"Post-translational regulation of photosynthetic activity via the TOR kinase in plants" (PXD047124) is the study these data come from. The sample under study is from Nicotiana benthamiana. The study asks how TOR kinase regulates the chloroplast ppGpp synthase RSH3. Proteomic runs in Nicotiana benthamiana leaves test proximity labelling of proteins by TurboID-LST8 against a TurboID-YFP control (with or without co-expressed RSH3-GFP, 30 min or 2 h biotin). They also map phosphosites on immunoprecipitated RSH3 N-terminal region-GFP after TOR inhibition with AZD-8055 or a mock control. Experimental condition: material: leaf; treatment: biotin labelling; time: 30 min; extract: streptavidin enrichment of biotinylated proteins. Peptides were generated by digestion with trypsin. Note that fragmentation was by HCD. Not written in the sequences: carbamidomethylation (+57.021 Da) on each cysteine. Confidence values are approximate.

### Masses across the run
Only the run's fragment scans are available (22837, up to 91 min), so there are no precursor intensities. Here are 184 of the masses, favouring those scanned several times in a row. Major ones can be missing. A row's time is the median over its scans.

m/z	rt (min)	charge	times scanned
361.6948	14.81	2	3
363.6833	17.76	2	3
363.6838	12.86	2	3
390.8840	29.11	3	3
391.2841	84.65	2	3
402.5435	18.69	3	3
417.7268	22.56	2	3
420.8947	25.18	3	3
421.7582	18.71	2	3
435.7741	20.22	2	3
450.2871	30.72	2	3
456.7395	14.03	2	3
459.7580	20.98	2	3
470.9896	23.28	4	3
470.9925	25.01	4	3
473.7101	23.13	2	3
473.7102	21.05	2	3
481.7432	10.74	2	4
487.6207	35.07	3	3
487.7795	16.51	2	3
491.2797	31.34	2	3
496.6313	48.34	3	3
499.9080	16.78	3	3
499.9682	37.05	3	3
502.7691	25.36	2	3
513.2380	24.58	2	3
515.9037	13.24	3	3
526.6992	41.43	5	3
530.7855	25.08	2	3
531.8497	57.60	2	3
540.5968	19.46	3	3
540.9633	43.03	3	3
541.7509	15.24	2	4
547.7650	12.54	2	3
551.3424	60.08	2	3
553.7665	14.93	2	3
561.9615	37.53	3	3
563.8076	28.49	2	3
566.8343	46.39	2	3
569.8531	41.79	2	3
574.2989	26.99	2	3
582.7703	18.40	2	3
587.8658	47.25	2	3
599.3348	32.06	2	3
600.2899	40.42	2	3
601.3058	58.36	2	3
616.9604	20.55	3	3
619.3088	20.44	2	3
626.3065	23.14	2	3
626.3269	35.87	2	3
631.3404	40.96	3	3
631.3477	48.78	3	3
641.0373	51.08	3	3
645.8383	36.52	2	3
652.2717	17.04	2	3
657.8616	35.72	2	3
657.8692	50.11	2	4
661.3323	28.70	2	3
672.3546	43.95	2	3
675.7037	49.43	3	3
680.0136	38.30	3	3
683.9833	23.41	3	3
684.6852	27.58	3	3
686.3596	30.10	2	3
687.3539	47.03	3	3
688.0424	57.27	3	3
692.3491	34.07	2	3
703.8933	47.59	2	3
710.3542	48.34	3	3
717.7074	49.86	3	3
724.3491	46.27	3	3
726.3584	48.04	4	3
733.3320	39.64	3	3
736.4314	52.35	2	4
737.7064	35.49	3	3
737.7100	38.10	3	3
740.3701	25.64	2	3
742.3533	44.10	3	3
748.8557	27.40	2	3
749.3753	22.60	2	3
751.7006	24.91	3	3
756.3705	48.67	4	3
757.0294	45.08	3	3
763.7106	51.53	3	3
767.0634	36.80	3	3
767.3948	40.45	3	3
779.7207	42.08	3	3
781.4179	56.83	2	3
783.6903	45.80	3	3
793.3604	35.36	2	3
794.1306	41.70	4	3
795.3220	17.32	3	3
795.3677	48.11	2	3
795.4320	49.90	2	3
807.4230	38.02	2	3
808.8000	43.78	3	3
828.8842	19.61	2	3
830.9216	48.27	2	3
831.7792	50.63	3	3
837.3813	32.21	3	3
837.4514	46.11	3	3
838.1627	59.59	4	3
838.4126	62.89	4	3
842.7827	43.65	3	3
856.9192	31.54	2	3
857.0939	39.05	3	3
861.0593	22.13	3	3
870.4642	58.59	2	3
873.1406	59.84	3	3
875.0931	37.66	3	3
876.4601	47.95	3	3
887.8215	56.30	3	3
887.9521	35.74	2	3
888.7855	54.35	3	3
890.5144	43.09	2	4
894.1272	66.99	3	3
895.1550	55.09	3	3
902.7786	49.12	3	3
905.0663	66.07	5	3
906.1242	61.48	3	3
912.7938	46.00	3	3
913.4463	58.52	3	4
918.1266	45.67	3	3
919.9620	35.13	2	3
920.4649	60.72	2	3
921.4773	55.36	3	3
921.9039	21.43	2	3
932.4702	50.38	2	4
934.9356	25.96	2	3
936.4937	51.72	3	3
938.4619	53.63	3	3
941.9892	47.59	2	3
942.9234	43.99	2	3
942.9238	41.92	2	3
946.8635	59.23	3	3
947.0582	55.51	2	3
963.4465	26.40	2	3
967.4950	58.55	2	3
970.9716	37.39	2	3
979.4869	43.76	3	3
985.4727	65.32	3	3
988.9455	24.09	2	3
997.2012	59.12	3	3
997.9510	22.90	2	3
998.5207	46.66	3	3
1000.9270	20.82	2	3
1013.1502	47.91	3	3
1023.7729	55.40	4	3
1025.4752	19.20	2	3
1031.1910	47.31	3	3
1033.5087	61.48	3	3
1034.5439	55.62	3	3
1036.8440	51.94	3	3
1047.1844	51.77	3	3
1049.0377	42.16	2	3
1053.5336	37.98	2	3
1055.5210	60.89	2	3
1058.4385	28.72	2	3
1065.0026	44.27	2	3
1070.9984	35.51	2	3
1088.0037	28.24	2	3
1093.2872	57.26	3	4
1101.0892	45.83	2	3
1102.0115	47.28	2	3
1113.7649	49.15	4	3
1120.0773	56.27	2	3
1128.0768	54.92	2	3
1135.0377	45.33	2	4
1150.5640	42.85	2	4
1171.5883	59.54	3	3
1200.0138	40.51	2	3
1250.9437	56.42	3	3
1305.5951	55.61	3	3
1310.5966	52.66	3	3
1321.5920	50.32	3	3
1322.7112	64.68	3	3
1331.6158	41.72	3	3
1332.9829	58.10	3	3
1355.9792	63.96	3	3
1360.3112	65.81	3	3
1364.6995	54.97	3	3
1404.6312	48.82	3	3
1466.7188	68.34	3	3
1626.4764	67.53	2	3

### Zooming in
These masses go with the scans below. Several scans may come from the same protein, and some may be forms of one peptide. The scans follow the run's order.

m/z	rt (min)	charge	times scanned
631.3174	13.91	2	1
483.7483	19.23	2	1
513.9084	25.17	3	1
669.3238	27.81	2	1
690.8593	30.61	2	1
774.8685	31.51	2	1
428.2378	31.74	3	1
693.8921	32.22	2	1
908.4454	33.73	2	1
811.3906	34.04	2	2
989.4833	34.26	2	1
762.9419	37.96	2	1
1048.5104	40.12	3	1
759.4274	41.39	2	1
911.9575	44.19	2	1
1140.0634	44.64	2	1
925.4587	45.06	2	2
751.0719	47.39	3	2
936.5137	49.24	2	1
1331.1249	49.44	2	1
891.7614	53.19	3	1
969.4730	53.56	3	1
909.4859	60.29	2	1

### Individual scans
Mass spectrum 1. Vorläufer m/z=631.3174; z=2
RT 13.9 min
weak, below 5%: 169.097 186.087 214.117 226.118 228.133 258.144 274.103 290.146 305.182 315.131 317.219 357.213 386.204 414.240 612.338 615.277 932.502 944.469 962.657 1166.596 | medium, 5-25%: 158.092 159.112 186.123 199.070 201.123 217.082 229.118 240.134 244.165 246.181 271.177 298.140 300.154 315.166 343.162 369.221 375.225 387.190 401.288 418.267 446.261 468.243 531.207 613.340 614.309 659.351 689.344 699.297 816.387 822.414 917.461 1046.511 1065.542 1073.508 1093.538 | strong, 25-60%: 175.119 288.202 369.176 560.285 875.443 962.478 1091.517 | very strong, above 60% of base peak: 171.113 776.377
Annotation:
| m/z | ion |
|---|---|
| 246.181 | y2 |
| 375.225 | y3 |
| 446.261 | y4 |
| 689.344 | y6 |
| 776.377 | y7 |
| 875.443 | y8 |
| 962.478 | y9 |
| 1091.517 | y10 |
| 171.113 | b2 |
| 300.154 | b3 |
| 387.190 | b4 |
| 357.213 | y3-18 |
| 944.469 | y9-18 |
| 1073.508 | y10-18 |
| 369.176 | b4-18 |
| 468.243 | b5-18 |
| 158.092 | internal NA-28 |
| 186.087 | internal NA |
| 199.070 | internal ES-18 |
| 201.123 | internal VE-28 |
| 217.082 | internal ES |
| 229.118 | internal VE |
| 315.131 | internal ENA |
Candidate: AVESVSENAEVK (confidence 99%)

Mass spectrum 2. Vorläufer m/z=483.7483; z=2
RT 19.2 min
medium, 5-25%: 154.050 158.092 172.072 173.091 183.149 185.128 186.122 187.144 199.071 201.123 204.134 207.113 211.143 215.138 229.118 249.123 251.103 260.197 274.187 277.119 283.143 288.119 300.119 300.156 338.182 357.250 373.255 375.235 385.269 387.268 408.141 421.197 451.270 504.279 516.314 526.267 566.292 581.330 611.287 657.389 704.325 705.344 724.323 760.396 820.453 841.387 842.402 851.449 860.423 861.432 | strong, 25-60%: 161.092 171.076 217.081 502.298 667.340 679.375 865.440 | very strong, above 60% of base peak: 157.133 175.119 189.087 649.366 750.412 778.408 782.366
Annotation:
| m/z | ion |
|---|---|
| 175.119 | y1 |
| 274.187 | y2 |
| 373.255 | y3 |
| 502.298 | y4 |
| 649.366 | y5 |
| 778.408 | y6 |
| 865.440 | y7 |
| 189.087 | b2 |
| 158.092 | y1-17 |
| 760.396 | y6-18 |
| 171.076 | b2-18 |
| 300.119 | b3-18 |
| 161.092 | a2 |
Candidate: TSEFEVVR (confidence 98%)

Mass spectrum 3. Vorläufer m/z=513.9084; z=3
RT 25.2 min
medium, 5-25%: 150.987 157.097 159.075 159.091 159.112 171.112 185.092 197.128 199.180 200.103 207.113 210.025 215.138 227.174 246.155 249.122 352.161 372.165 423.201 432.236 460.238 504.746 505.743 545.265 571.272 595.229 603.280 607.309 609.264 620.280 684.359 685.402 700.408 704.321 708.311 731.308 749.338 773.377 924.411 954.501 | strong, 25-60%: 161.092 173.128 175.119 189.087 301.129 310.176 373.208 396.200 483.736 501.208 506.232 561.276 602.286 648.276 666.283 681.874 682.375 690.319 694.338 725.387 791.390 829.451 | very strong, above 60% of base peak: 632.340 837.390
Annotation:
| m/z | ion |
|---|---|
| 373.208 | y3 |
| 460.238 | y4 |
| 607.309 | y5 |
| 694.338 | y6 |
| 791.390 | y7 |
| 396.200 | y7^2 |
| 301.129 | b2 |
| 372.165 | b3 |
| 501.208 | b4 |
| 648.276 | b5 |
| 773.377 | y7-18 |
| 731.308 | b6-18 |
| 620.280 | a5 |
Candidate: YHAEFTPSFSPEK (confidence 99%)

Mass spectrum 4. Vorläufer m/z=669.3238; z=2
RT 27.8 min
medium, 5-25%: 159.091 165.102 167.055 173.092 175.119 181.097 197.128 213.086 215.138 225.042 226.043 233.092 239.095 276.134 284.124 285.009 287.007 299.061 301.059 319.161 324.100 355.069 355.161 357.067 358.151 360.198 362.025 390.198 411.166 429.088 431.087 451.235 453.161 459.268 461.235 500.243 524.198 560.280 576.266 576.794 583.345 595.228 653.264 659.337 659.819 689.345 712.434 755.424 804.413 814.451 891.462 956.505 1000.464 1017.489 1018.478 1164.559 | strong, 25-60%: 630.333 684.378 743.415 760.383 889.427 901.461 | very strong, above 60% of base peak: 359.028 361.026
Annotation:
| m/z | ion |
|---|---|
| 175.119 | y1 |
| 459.268 | y5 |
| 630.333 | y7 |
| 743.415 | y8 |
| 814.451 | y9 |
| 453.161 | b4 |
| 524.198 | b5 |
| 213.086 | a2 |
Candidate: (-17.03)-QEPDAALGNGGLGR (confidence 90%)

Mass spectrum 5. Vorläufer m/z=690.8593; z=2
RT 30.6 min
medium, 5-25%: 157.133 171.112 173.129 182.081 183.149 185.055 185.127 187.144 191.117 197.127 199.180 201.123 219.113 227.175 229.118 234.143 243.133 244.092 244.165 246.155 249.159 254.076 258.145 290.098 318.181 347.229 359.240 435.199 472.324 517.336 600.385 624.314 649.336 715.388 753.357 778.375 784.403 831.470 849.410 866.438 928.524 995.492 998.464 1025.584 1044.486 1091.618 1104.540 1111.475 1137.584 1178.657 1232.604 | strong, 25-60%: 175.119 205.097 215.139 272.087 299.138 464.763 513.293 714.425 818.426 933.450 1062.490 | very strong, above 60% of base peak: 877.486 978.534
Annotation:
| m/z | ion |
|---|---|
| 175.119 | y1 |
| 246.155 | y2 |
| 359.240 | y3 |
| 472.324 | y4 |
| 600.385 | y5 |
| 714.425 | y6 |
| 877.486 | y7 |
| 978.534 | y8 |
| 1091.618 | y9 |
| 1178.657 | y10 |
| 290.098 | b3 |
| 185.055 | b2-18 |
| 272.087 | b3-18 |
Candidate: DSSLTYNQLLAR (confidence 99%)

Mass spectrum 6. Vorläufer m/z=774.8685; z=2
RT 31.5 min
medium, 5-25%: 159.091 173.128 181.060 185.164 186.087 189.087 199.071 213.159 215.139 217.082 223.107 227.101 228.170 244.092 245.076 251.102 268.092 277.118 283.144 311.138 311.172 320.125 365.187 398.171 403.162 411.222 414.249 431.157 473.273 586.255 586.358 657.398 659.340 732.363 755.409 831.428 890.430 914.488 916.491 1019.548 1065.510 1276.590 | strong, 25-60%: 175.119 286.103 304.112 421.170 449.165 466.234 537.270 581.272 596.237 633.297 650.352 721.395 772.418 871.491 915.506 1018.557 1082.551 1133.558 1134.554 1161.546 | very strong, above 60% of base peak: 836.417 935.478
Annotation:
| m/z | ion |
|---|---|
| 365.187 | y3 |
| 466.234 | y4 |
| 537.270 | y5 |
| 650.352 | y6 |
| 721.395 | y7 |
| 836.417 | y8 |
| 935.478 | y9 |
| 1082.551 | y10 |
| 217.082 | b2 |
| 304.112 | b3 |
| 473.273 | y5-64 |
| 586.358 | y6-64 |
| 772.418 | y8-64 |
| 871.491 | y9-64 |
| 1018.557 | y10-64 |
| 199.071 | b2-18 |
| 286.103 | b3-18 |
| 449.165 | b4-18 |
| 596.237 | b5-18 |
| 189.087 | a2 |
| 320.125 | internal ATM(+15.99) |
| 398.171 | internal SYF |
Candidate: ESSYFVDAIATM(+15.99)AK (confidence 99%)

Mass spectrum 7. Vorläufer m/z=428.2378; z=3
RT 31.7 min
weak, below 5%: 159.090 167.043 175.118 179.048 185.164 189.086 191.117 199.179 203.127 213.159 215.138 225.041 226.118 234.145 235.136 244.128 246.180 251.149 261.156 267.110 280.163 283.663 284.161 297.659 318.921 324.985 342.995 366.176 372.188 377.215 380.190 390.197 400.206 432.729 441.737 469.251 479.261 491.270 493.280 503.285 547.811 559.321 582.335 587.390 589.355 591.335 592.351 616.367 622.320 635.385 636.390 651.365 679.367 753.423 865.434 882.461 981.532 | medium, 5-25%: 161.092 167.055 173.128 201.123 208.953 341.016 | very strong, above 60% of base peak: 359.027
Annotation:
| m/z | ion |
|---|---|
| 261.156 | y2 |
| 390.197 | y3 |
| 503.285 | y4 |
| 616.367 | y5 |
| 753.423 | y6 |
| 377.215 | y6^2 |
| 882.461 | y7 |
| 441.737 | y7^2 |
| 981.532 | y8 |
| 491.270 | y8^2 |
| 547.811 | y9^2 |
| 591.335 | y10^2 |
| 189.086 | b2 |
| 244.128 | y2-17 |
| 372.188 | y3-18 |
| 865.434 | y7-17 |
| 432.729 | y7-18^2 |
| 284.161 | b3-18 |
| 161.092 | a2 |
| 366.176 | internal VEH |
| 380.190 | internal EHL |
| 479.261 | internal LVEH |
Candidate: TSLVEHLLENK (confidence 99%)

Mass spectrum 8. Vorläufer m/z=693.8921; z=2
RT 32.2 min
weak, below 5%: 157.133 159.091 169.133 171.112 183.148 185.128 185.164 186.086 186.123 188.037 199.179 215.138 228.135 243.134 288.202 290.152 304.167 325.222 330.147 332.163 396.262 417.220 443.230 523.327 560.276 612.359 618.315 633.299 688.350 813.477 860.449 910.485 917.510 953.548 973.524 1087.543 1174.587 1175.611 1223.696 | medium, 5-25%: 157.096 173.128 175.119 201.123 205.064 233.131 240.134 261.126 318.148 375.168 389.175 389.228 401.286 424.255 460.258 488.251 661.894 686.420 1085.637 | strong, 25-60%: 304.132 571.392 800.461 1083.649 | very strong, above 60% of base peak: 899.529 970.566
Annotation:
| m/z | ion |
|---|---|
| 175.119 | y1 |
| 288.202 | y2 |
| 401.286 | y3 |
| 571.392 | y5 |
| 686.420 | y6 |
| 800.461 | y7 |
| 899.529 | y8 |
| 970.566 | y9 |
| 1083.649 | y10 |
| 157.096 | b2 |
| 304.132 | b3 |
| 417.220 | b4 |
| 488.251 | b5 |
| 953.548 | y9-17 |
| 240.134 | b3-64 |
| 424.255 | b5-64 |
| 460.258 | a5 |
| 661.894 | precursor-64^2 |
| 157.133 | internal IA-28 |
| 171.112 | internal AV |
| 185.128 | internal IA |
| 205.064 | internal GM(+15.99) |
| 233.131 | internal M(+15.99)I-28 |
| 261.126 | internal M(+15.99)I |
| 318.148 | internal GM(+15.99)I |
| 332.163 | internal M(+15.99)IA |
Candidate: VGM(+15.99)IAVNDGILLR (confidence 99%)

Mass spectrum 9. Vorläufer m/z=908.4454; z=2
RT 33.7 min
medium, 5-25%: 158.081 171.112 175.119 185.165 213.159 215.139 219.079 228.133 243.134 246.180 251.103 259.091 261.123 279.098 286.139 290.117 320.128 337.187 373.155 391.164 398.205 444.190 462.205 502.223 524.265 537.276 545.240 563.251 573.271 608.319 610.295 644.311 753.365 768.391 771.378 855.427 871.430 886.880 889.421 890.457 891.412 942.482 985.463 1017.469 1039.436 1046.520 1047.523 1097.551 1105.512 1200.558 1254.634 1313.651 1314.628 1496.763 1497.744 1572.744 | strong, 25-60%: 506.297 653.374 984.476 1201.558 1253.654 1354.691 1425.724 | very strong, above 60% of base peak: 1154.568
Annotation:
| m/z | ion |
|---|---|
| 246.180 | y2 |
| 506.297 | y4 |
| 653.374 | y5 |
| 768.391 | y6 |
| 855.427 | y7 |
| 984.476 | y8 |
| 1097.551 | y9 |
| 1154.568 | y10 |
| 1253.654 | y11 |
| 1354.691 | y12 |
| 1425.724 | y13 |
| 1496.763 | y14 |
| 320.128 | b3 |
| 391.164 | b4 |
| 462.205 | b5 |
| 563.251 | b6 |
| 373.155 | b4-18 |
| 398.205 | b5-64 |
| 444.190 | b5-18 |
| 545.240 | b6-18 |
| 644.311 | b7-18 |
| 171.112 | internal GI |
| 215.139 | internal IE-28 |
| 219.079 | internal AM(+15.99) |
| 243.134 | internal IE |
| 261.123 | internal PY |
| 290.117 | internal AM(+15.99)A |
Candidate: TAM(+15.99)AATVGIESDFPYVK (confidence 99%)

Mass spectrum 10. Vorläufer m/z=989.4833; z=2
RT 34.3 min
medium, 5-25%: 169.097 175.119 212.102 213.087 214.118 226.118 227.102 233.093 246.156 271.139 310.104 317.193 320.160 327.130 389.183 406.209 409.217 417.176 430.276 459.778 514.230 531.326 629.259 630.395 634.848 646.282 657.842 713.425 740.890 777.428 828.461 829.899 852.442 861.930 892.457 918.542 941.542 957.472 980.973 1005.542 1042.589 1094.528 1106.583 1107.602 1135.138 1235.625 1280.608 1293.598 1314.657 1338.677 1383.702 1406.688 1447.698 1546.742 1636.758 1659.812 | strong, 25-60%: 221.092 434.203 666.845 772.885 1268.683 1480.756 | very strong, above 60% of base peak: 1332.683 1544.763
Annotation:
| m/z | ion |
|---|---|
| 175.119 | y1 |
| 246.156 | y2 |
| 317.193 | y3 |
| 430.276 | y4 |
| 531.326 | y5 |
| 630.395 | y6 |
| 777.428 | y7 |
| 892.457 | y8 |
| 1005.542 | y9 |
| 1106.583 | y10 |
| 1235.625 | y11 |
| 1332.683 | y12 |
| 666.845 | y12^2 |
| 1447.698 | y13 |
| 1544.763 | y14 |
| 772.885 | y14^2 |
| 829.899 | y15^2 |
| 221.092 | b2 |
| 320.160 | b3 |
| 434.203 | b4 |
| 646.282 | b6 |
| 713.425 | y7-64 |
| 828.461 | y8-64 |
| 941.542 | y9-64 |
| 1042.589 | y10-64 |
| 1268.683 | y12-64 |
| 634.848 | y12-64^2 |
| 657.842 | y12-18^2 |
| 1383.702 | y13-64 |
| 1480.756 | y14-64 |
| 740.890 | y14-64^2 |
| 417.176 | b4-17 |
| 514.230 | b5-17 |
| 629.259 | b6-17 |
| 406.209 | a4 |
| 980.973 | precursor-17^2 |
| 212.102 | internal NP |
| 213.087 | internal PD |
| 214.118 | internal VN |
| 227.102 | internal PE |
| 271.139 | internal GVN |
| 327.130 | internal NPD |
Candidate: YGVNPDPETLDM(+15.99)VTLAAR (confidence 99%)

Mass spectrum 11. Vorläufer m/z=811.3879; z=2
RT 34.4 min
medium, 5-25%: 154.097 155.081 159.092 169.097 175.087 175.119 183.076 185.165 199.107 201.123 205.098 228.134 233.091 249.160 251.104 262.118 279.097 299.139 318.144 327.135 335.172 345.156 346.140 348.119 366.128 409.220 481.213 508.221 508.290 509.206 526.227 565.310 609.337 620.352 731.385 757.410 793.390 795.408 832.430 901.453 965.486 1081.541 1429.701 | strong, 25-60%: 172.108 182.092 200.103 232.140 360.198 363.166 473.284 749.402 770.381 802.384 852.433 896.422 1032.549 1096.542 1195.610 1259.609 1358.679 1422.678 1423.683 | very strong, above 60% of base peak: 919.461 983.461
Annotation:
| m/z | ion |
|---|---|
| 175.119 | y1 |
| 232.140 | y2 |
| 360.198 | y3 |
| 473.284 | y4 |
| 620.352 | y5 |
| 749.402 | y6 |
| 896.422 | y7 |
| 983.461 | y8 |
| 1096.542 | y9 |
| 1259.609 | y10 |
| 1422.678 | y11 |
| 200.103 | b2 |
| 363.166 | b3 |
| 526.227 | b4 |
| 731.385 | y6-18 |
| 832.430 | y7-64 |
| 919.461 | y8-64 |
| 1032.549 | y9-64 |
| 1195.610 | y10-64 |
| 1358.679 | y11-64 |
| 1429.701 | y12-64 |
| 182.092 | b2-18 |
| 183.076 | b2-17 |
| 345.156 | b3-18 |
| 346.140 | b3-17 |
| 508.221 | b4-18 |
| 509.206 | b4-17 |
| 172.108 | a2 |
| 335.172 | a3 |
| 802.384 | precursor-18^2 |
| 201.123 | internal LS |
| 299.139 | internal YY-28 |
| 327.135 | internal YY |
| 1423.683 | y11 M+1 |
Candidate: QAYYLSM(+15.99)EFLQGR (confidence 99%)

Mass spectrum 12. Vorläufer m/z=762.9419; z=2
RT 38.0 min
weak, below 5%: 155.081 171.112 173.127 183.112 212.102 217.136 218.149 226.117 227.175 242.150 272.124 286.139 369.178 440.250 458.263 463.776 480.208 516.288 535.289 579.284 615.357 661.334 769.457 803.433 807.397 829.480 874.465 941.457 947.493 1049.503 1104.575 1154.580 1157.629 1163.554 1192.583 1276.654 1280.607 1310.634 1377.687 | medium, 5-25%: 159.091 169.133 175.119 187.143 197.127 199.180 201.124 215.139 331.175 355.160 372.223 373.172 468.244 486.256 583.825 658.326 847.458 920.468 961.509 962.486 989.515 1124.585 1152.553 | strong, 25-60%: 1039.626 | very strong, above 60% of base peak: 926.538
Annotation:
| m/z | ion |
|---|---|
| 175.119 | y1 |
| 516.288 | y4 |
| 615.357 | y5 |
| 926.538 | y8 |
| 463.776 | y8^2 |
| 1039.626 | y9 |
| 272.124 | b3 |
| 373.172 | b4 |
| 486.256 | b5 |
| 355.160 | b4-18 |
| 468.244 | b5-18 |
| 458.263 | a5 |
| 173.127 | internal VT-28 |
| 183.112 | internal VT-18 |
| 187.143 | internal TI-28 |
| 197.127 | internal TI-18 |
| 199.180 | internal IL-28 |
| 201.124 | internal VT |
| 215.139 | internal TI |
| 227.175 | internal IL |
Candidate: GDVTILPTLVINNR (confidence 99%)

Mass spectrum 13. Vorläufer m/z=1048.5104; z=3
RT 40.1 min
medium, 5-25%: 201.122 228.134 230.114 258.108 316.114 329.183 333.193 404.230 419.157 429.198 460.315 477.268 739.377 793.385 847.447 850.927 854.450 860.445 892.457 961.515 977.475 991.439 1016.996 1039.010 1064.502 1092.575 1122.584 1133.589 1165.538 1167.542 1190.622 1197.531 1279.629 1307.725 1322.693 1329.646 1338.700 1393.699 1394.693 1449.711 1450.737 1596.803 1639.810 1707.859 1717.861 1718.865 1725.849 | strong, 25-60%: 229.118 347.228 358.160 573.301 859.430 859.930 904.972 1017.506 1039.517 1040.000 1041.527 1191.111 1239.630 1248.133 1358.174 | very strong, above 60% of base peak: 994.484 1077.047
Annotation:
| m/z | ion |
|---|---|
| 477.268 | y5 |
| 994.484 | y10 |
| 1122.584 | y11 |
| 1322.693 | y13 |
| 1450.737 | y14 |
| 854.450 | y17^2 |
| 904.972 | y18^2 |
| 961.515 | y19^2 |
| 1041.527 | y20^2 |
| 1077.047 | y21^2 |
| 1133.589 | y22^2 |
| 1190.622 | y23^2 |
| 1248.133 | y24^2 |
| 1329.646 | y25^2 |
| 1358.174 | y26^2 |
| 1393.699 | y27^2 |
| 229.118 | b2 |
| 358.160 | b3 |
| 429.198 | b4 |
| 991.439 | b9 |
| 1239.630 | y24-17^2 |
| 1449.711 | y28-17^2 |
| 201.122 | a2 |
| 228.134 | internal NI |
| 230.114 | internal QT |
| 258.108 | internal EAG |
| 316.114 | internal DEA |
| 329.183 | internal QTV |
Candidate: LDEAGYDNIACITSGLQTVKPGTFDSVGSK (confidence 99%)

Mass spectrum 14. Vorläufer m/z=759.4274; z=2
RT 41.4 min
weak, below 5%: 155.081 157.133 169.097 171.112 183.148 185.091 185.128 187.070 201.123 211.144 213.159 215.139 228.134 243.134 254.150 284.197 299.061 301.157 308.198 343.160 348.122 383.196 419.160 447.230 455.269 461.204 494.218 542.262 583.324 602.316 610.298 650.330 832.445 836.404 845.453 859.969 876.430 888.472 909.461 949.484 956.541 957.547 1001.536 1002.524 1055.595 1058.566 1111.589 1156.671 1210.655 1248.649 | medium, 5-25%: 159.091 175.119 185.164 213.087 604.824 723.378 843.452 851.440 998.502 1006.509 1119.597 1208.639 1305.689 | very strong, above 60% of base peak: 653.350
Annotation:
| m/z | ion |
|---|---|
| 175.119 | y1 |
| 447.230 | y4 |
| 610.298 | y5 |
| 723.378 | y6 |
| 851.440 | y7 |
| 998.502 | y8 |
| 1111.589 | y9 |
| 1208.639 | y10 |
| 604.824 | y10^2 |
| 1305.689 | y11 |
| 653.350 | y11^2 |
| 213.159 | b2 |
| 185.164 | a2 |
| 183.148 | internal LP-28 |
| 211.144 | internal LP |
| 308.198 | internal LPP |
| 583.324 | internal PPIFQ |
Candidate: VLPPIFQIYGQSR (confidence 99%)

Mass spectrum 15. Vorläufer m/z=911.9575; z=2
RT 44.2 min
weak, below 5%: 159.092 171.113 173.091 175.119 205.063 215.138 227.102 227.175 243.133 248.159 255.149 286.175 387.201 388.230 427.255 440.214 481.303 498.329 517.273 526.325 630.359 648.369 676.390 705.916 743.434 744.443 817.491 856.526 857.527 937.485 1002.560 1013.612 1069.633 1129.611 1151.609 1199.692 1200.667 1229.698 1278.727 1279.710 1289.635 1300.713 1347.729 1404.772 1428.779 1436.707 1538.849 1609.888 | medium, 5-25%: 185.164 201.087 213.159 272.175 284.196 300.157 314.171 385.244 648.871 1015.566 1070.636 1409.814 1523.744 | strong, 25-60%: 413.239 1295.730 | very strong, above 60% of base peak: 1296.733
Annotation:
| m/z | ion |
|---|---|
| 248.159 | y2 |
| 676.390 | y6 |
| 1015.566 | y9 |
| 1129.611 | y10 |
| 1289.635 | y11 |
| 1436.707 | y12 |
| 1523.744 | y13 |
| 387.201 | b3 |
| 272.175 | a2 |
| 159.092 | imm(W) |
Candidate: WLSFCNPELSDIITK (confidence 90%)
Looks chimeric with: LVAEIPEGGVLLLENVR, charge 2, m/z 911.03; its peaks: y1 175.119, b2 213.159, b3 284.196, y3 388.230, b4 413.239, y4 517.273, b5 526.325, y5 630.359, y7 856.526, y10 1069.633, y12 1295.730

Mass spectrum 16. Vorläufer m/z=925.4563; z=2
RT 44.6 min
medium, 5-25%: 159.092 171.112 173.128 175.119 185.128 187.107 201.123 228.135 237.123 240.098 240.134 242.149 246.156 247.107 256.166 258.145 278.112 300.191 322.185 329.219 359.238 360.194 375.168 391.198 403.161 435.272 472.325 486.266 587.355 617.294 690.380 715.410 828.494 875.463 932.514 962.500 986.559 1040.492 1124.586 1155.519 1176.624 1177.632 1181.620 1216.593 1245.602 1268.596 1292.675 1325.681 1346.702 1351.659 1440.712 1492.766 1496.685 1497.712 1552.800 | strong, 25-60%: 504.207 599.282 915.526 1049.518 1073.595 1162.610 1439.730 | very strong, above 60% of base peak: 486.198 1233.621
Annotation:
| m/z | ion |
|---|---|
| 175.119 | y1 |
| 246.156 | y2 |
| 359.238 | y3 |
| 472.325 | y4 |
| 587.355 | y5 |
| 715.410 | y6 |
| 828.494 | y7 |
| 915.526 | y8 |
| 986.559 | y9 |
| 1073.595 | y10 |
| 1233.621 | y11 |
| 1346.702 | y12 |
| 240.098 | b2 |
| 403.161 | b3 |
| 504.207 | b4 |
| 617.294 | b5 |
| 1216.593 | y11-17 |
| 486.198 | b4-18 |
| 599.282 | b5-18 |
| 375.168 | a3 |
| 173.128 | internal SL-28 |
| 185.128 | internal IA |
| 201.123 | internal SL |
| 242.149 | internal LQ |
Candidate: (-17.03)-QQYTLCSASLQDIIAR (confidence 99%)

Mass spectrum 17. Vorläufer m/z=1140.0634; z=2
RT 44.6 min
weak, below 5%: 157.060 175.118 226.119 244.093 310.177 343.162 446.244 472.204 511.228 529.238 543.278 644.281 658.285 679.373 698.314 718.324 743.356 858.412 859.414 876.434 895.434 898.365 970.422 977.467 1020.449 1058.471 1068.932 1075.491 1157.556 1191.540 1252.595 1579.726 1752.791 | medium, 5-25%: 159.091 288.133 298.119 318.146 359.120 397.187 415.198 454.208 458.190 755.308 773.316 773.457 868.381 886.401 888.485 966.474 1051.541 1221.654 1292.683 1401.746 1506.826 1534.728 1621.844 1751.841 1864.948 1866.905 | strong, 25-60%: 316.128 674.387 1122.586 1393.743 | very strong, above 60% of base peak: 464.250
Annotation:
| m/z | ion |
|---|---|
| 310.177 | y2 |
| 464.250 | y4 |
| 674.387 | y6 |
| 773.457 | y7 |
| 888.485 | y8 |
| 1051.541 | y9 |
| 1122.586 | y10 |
| 1221.654 | y11 |
| 1292.683 | y12 |
| 1393.743 | y13 |
| 1506.826 | y14 |
| 1621.844 | y15 |
| 1864.948 | y18 |
| 316.128 | b2 |
| 415.198 | b3 |
| 529.238 | b5 |
| 658.285 | b6 |
| 773.316 | b7 |
| 886.401 | b8 |
| 1058.471 | b10 |
| 1157.556 | b11 |
| 446.244 | y4-18 |
| 298.119 | b2-18 |
| 397.187 | b3-18 |
| 454.208 | b4-18 |
| 511.228 | b5-18 |
| 755.308 | b7-18 |
| 868.381 | b8-18 |
| 288.133 | a2 |
| 244.093 | internal GGE |
| 318.146 | internal PGY |
| 343.162 | internal VGGE |
| 359.120 | internal GGED |
| 159.091 | imm(W) |
Candidate: EWVGGEDITAVAYDVPIPGYK (confidence 99%)

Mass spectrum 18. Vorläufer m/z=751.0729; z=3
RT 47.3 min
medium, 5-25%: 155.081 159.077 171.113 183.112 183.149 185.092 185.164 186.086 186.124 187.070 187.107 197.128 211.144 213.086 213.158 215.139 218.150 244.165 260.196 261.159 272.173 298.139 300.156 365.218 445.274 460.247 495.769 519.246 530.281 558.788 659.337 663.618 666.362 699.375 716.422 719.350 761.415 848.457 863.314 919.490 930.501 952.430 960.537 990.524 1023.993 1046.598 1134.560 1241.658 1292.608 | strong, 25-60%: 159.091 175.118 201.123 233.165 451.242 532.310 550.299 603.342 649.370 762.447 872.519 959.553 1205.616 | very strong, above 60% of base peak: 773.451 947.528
Annotation:
| m/z | ion |
|---|---|
| 218.150 | y2 |
| 365.218 | y3 |
| 183.112 | y3^2 |
| 550.299 | y5 |
| 649.370 | y6 |
| 762.447 | y7 |
| 947.528 | y9 |
| 1046.598 | y10 |
| 186.124 | b2 |
| 761.415 | b7 |
| 848.457 | b8 |
| 919.490 | b9 |
| 460.247 | b9^2 |
| 990.524 | b10 |
| 495.769 | b10^2 |
| 1134.560 | b12 |
| 1205.616 | b13 |
| 201.123 | y2-17 |
| 930.501 | y9-17 |
| 298.139 | b3-17 |
| 451.242 | b9-18^2 |
| 530.281 | b11-18^2 |
| 558.788 | b12-18^2 |
| 159.077 | internal SA |
| 171.113 | internal AV |
| 185.164 | internal LV-28 |
| 186.086 | internal GQ |
| 187.070 | internal GE |
| 187.107 | internal VS |
| 213.158 | internal LV |
Candidate: KGETVFVSAASGAVGQLVGQFAK (confidence 99%)

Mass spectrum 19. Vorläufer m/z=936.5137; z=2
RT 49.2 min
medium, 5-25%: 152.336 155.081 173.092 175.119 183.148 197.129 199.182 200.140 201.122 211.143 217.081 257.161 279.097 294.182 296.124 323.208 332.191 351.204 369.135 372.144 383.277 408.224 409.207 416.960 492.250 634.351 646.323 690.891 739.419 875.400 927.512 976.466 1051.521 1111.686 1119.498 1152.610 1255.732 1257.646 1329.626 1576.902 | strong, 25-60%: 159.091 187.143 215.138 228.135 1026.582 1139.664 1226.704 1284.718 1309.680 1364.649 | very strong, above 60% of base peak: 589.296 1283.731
Annotation:
| m/z | ion |
|---|---|
| 296.124 | y2 |
| 492.250 | y4 |
| 589.296 | y5 |
| 646.323 | y6 |
| 383.277 | b3 |
| 927.512 | b8 |
| 1026.582 | b9 |
| 1139.664 | b10 |
| 1226.704 | b11 |
| 1283.731 | b12 |
| 690.891 | b13^2 |
| 739.419 | b14^2 |
| 1576.902 | b15 |
| 279.097 | y2-17 |
| 199.182 | a2 |
| 1255.732 | a12 |
| 155.081 | internal PG |
| 197.129 | internal PV |
| 201.122 | internal LS |
| 294.182 | internal PPV |
| 351.204 | internal GPPV |
| 408.224 | internal PPVN |
| 159.091 | imm(W) |
Candidate: ILRPGGFWVLSGPPVNY (confidence 99%)

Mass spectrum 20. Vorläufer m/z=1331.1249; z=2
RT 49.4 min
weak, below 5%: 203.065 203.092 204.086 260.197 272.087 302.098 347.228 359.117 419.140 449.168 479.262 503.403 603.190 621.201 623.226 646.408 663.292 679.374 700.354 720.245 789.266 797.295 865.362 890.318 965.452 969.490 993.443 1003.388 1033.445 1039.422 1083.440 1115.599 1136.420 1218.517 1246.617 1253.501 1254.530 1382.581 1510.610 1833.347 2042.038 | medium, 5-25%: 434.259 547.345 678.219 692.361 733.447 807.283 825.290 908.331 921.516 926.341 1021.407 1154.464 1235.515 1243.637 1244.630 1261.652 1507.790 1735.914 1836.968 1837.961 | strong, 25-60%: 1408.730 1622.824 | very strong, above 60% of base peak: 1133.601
Annotation:
| m/z | ion |
|---|---|
| 260.197 | y2 |
| 347.228 | y3 |
| 434.259 | y4 |
| 547.345 | y5 |
| 646.408 | y6 |
| 733.447 | y7 |
| 921.516 | y9 |
| 1133.601 | y11 |
| 1261.652 | y12 |
| 1408.730 | y13 |
| 1507.790 | y14 |
| 1622.824 | y15 |
| 1735.914 | y16 |
| 1836.968 | y17 |
| 203.065 | b2 |
| 621.201 | b6 |
| 678.219 | b7 |
| 825.290 | b8 |
| 926.341 | b9 |
| 1039.422 | b10 |
| 1154.464 | b11 |
| 1253.501 | b12 |
| 1115.599 | y11-18 |
| 1243.637 | y12-18 |
| 1244.630 | y12-17 |
| 272.087 | b3-18 |
| 359.117 | b4-18 |
| 603.190 | b6-18 |
| 807.283 | b8-18 |
| 908.331 | b9-18 |
| 1021.407 | b10-18 |
| 1136.420 | b11-18 |
| 1235.515 | b12-18 |
| 1382.581 | b13-18 |
| 1510.610 | b14-18 |
| 797.295 | a8 |
| 302.098 | internal DEG |
| 419.140 | internal SSDE |
| 449.168 | internal DEGF |
| 1837.961 | y17 M+1 |
Candidate: DSSSDEGFTLDVFQPDSTSVLSSIK (confidence 99%)

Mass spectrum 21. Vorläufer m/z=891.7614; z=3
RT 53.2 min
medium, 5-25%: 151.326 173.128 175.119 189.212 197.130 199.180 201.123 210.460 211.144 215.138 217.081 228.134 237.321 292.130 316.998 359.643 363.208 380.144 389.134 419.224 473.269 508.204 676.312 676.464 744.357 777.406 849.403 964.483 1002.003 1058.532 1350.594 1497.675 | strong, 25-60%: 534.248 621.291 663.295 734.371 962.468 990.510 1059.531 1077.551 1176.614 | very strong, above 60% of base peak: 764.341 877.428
Annotation:
| m/z | ion |
|---|---|
| 419.224 | y4 |
| 534.248 | y5 |
| 663.295 | y6 |
| 764.341 | y7 |
| 877.428 | y8 |
| 990.510 | y9 |
| 1077.551 | y10 |
| 1176.614 | y11 |
| 217.081 | b2 |
| 380.144 | b3 |
| 508.204 | b4 |
| 621.291 | b5 |
| 734.371 | b6 |
| 849.403 | b7 |
| 962.468 | b8 |
| 1350.594 | b12 |
| 1497.675 | b13 |
| 1059.531 | y10-18 |
| 173.128 | internal IS-28 |
| 197.130 | internal LT-18 |
| 201.123 | internal IS |
| 215.138 | internal LT |
| 292.130 | internal YQ |
Candidate: TDYQLIDISEDGFVSLLTEN(+0.98)GNTK (confidence 98%)

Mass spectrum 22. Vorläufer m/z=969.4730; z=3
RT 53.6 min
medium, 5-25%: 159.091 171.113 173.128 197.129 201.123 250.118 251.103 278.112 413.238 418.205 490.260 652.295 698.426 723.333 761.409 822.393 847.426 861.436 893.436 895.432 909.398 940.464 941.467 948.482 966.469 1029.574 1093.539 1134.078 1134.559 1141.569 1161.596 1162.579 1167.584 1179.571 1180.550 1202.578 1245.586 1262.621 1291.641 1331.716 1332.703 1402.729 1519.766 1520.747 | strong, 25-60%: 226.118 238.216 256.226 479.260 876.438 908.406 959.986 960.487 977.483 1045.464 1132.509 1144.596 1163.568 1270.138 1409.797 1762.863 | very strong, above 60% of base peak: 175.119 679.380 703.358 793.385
Annotation: no assignments
Candidate: no peptide assigned

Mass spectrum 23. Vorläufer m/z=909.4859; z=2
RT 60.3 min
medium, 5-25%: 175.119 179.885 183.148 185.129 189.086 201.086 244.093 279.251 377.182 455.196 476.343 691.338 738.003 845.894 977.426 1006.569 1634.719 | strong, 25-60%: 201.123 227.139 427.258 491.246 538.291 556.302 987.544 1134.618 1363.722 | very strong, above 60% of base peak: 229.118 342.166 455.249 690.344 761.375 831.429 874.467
Annotation:
| m/z | ion |
|---|---|
| 491.246 | y5 |
| 690.344 | y7 |
| 761.375 | y8 |
| 874.467 | y9 |
| 987.544 | y10 |
| 1134.618 | y11 |
| 1363.722 | y13 |
| 227.139 | b2 |
| 342.166 | b3 |
| 455.249 | b4 |
| 556.302 | b5 |
| 831.429 | b7 |
| 201.123 | y2-17 |
| 538.291 | b5-18 |
| 427.258 | a4 |
| 185.129 | internal LA |
| 229.118 | internal LD |
| 377.182 | internal TQF |
Candidate: (+42.01)-ALDITQFLLAAQSADAK (confidence 99%)

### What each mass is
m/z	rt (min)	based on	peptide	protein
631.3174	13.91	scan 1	AVESVSENAEVK	phenylalanine--tRNA ligase (A0A1U7X5N2)
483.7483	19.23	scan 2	TSEFEVVR	phenylalanine--tRNA ligase (A0A1U7X5N2)
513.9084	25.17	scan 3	YHAEFTPSFSPEK	Alpha-1,4 glucan phosphorylase (A0A1U7WS86)
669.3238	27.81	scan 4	(-17.03)-QEPDAALGNGGLGR	Alpha-1,4 glucan phosphorylase (A0A1U7WS86)
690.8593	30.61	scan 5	DSSLTYNQLLAR	acetate--CoA ligase (A0A1U7YGA6)
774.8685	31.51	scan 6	ESSYFVDAIATM(+15.99)AK	Methyltransferase (A0A1U7Y5K5)
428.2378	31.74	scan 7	TSLVEHLLENK	Tropinone reductase homolog At5g06060 (A0A1S3YNS5)
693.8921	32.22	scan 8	VGM(+15.99)IAVNDGILLR	Farnesyl pyrophosphate synthase (A0A1S4BBL2)
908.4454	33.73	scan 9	TAM(+15.99)AATVGIESDFPYVK	Vesicle-fusing ATPase (A0A1S4CCB8)
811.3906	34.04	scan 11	QAYYLSM(+15.99)EFLQGR	Alpha-1,4 glucan phosphorylase (A0A1U7WS86)
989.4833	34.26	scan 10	YGVNPDPETLDM(+15.99)VTLAAR	Uncharacterized protein C167.05 (A0A1U7X140)
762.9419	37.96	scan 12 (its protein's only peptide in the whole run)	GDVTILPTLVINNR	Vacuolar-sorting receptor 1-like isoform X1 (A0A1U7YS33) (rests on one peptide)
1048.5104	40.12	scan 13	LDEAGYDNIACITSGLQTVKPGTFDSVGSK	Rhodanese-like domain-containing protein 9, chloroplastic (A0A1S4CBP2)
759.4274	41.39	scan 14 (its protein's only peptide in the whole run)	VLPPIFQIYGQSR	4-hydroxy-4-methyl-2-oxoglutarate aldolase (A0A1U7X792) (rests on one peptide)
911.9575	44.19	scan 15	WLSFCNPELSDIITK	Alpha-1,4 glucan phosphorylase (A0A1U7WS86)
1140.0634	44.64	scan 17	EWVGGEDITAVAYDVPIPGYK	Alpha-1,4 glucan phosphorylase (A0A1U7WS86)
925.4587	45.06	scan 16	(-17.03)-QQYTLCSASLQDIIAR	Alpha-1,4 glucan phosphorylase (A0A1U7WS86)
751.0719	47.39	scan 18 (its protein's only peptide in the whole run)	KGETVFVSAASGAVGQLVGQFAK	DBR (rests on one peptide)
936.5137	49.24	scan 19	ILRPGGFWVLSGPPVNY	Methyltransferase (A0A1U7Y5K5)
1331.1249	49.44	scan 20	DSSSDEGFTLDVFQPDSTSVLSSIK	Alpha-1,4 glucan phosphorylase (A0A1U7WS86)
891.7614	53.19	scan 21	TDYQLIDISEDGFVSLLTEN(+0.98)GNTK	Eukaryotic translation initiation factor 5A (A0A1U7XB63)
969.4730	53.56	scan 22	not assigned	-
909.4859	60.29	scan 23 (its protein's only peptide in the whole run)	(+42.01)-ALDITQFLLAAQSADAK	Importin subunit beta-1-like (A0A1U7XHV8) (rests on one peptide)

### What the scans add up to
- Scans 1 and 2: 2 peptides of phenylalanine--tRNA ligase (LOC104230973, A0A1U7X5N2, Nicotiana sylvestris). These scans cover residues 340-351 and 445-452 of its 592 residues.
- Scans 3, 4, 11, 15, 16, 17 and 20: 7 peptides of Alpha-1,4 glucan phosphorylase (LOC104227105, A0A1U7WS86, Nicotiana sylvestris). These scans cover residues 66-103, 139-151, 183-196, 273-293, 355-370 and 634-648 of its 982 residues.
- Scans 6 and 19: 2 peptides of Methyltransferase (LOC104241283, A0A1U7Y5K5, Nicotiana sylvestris). These scans cover residues 285-301 and 550-563 of its 597 residues.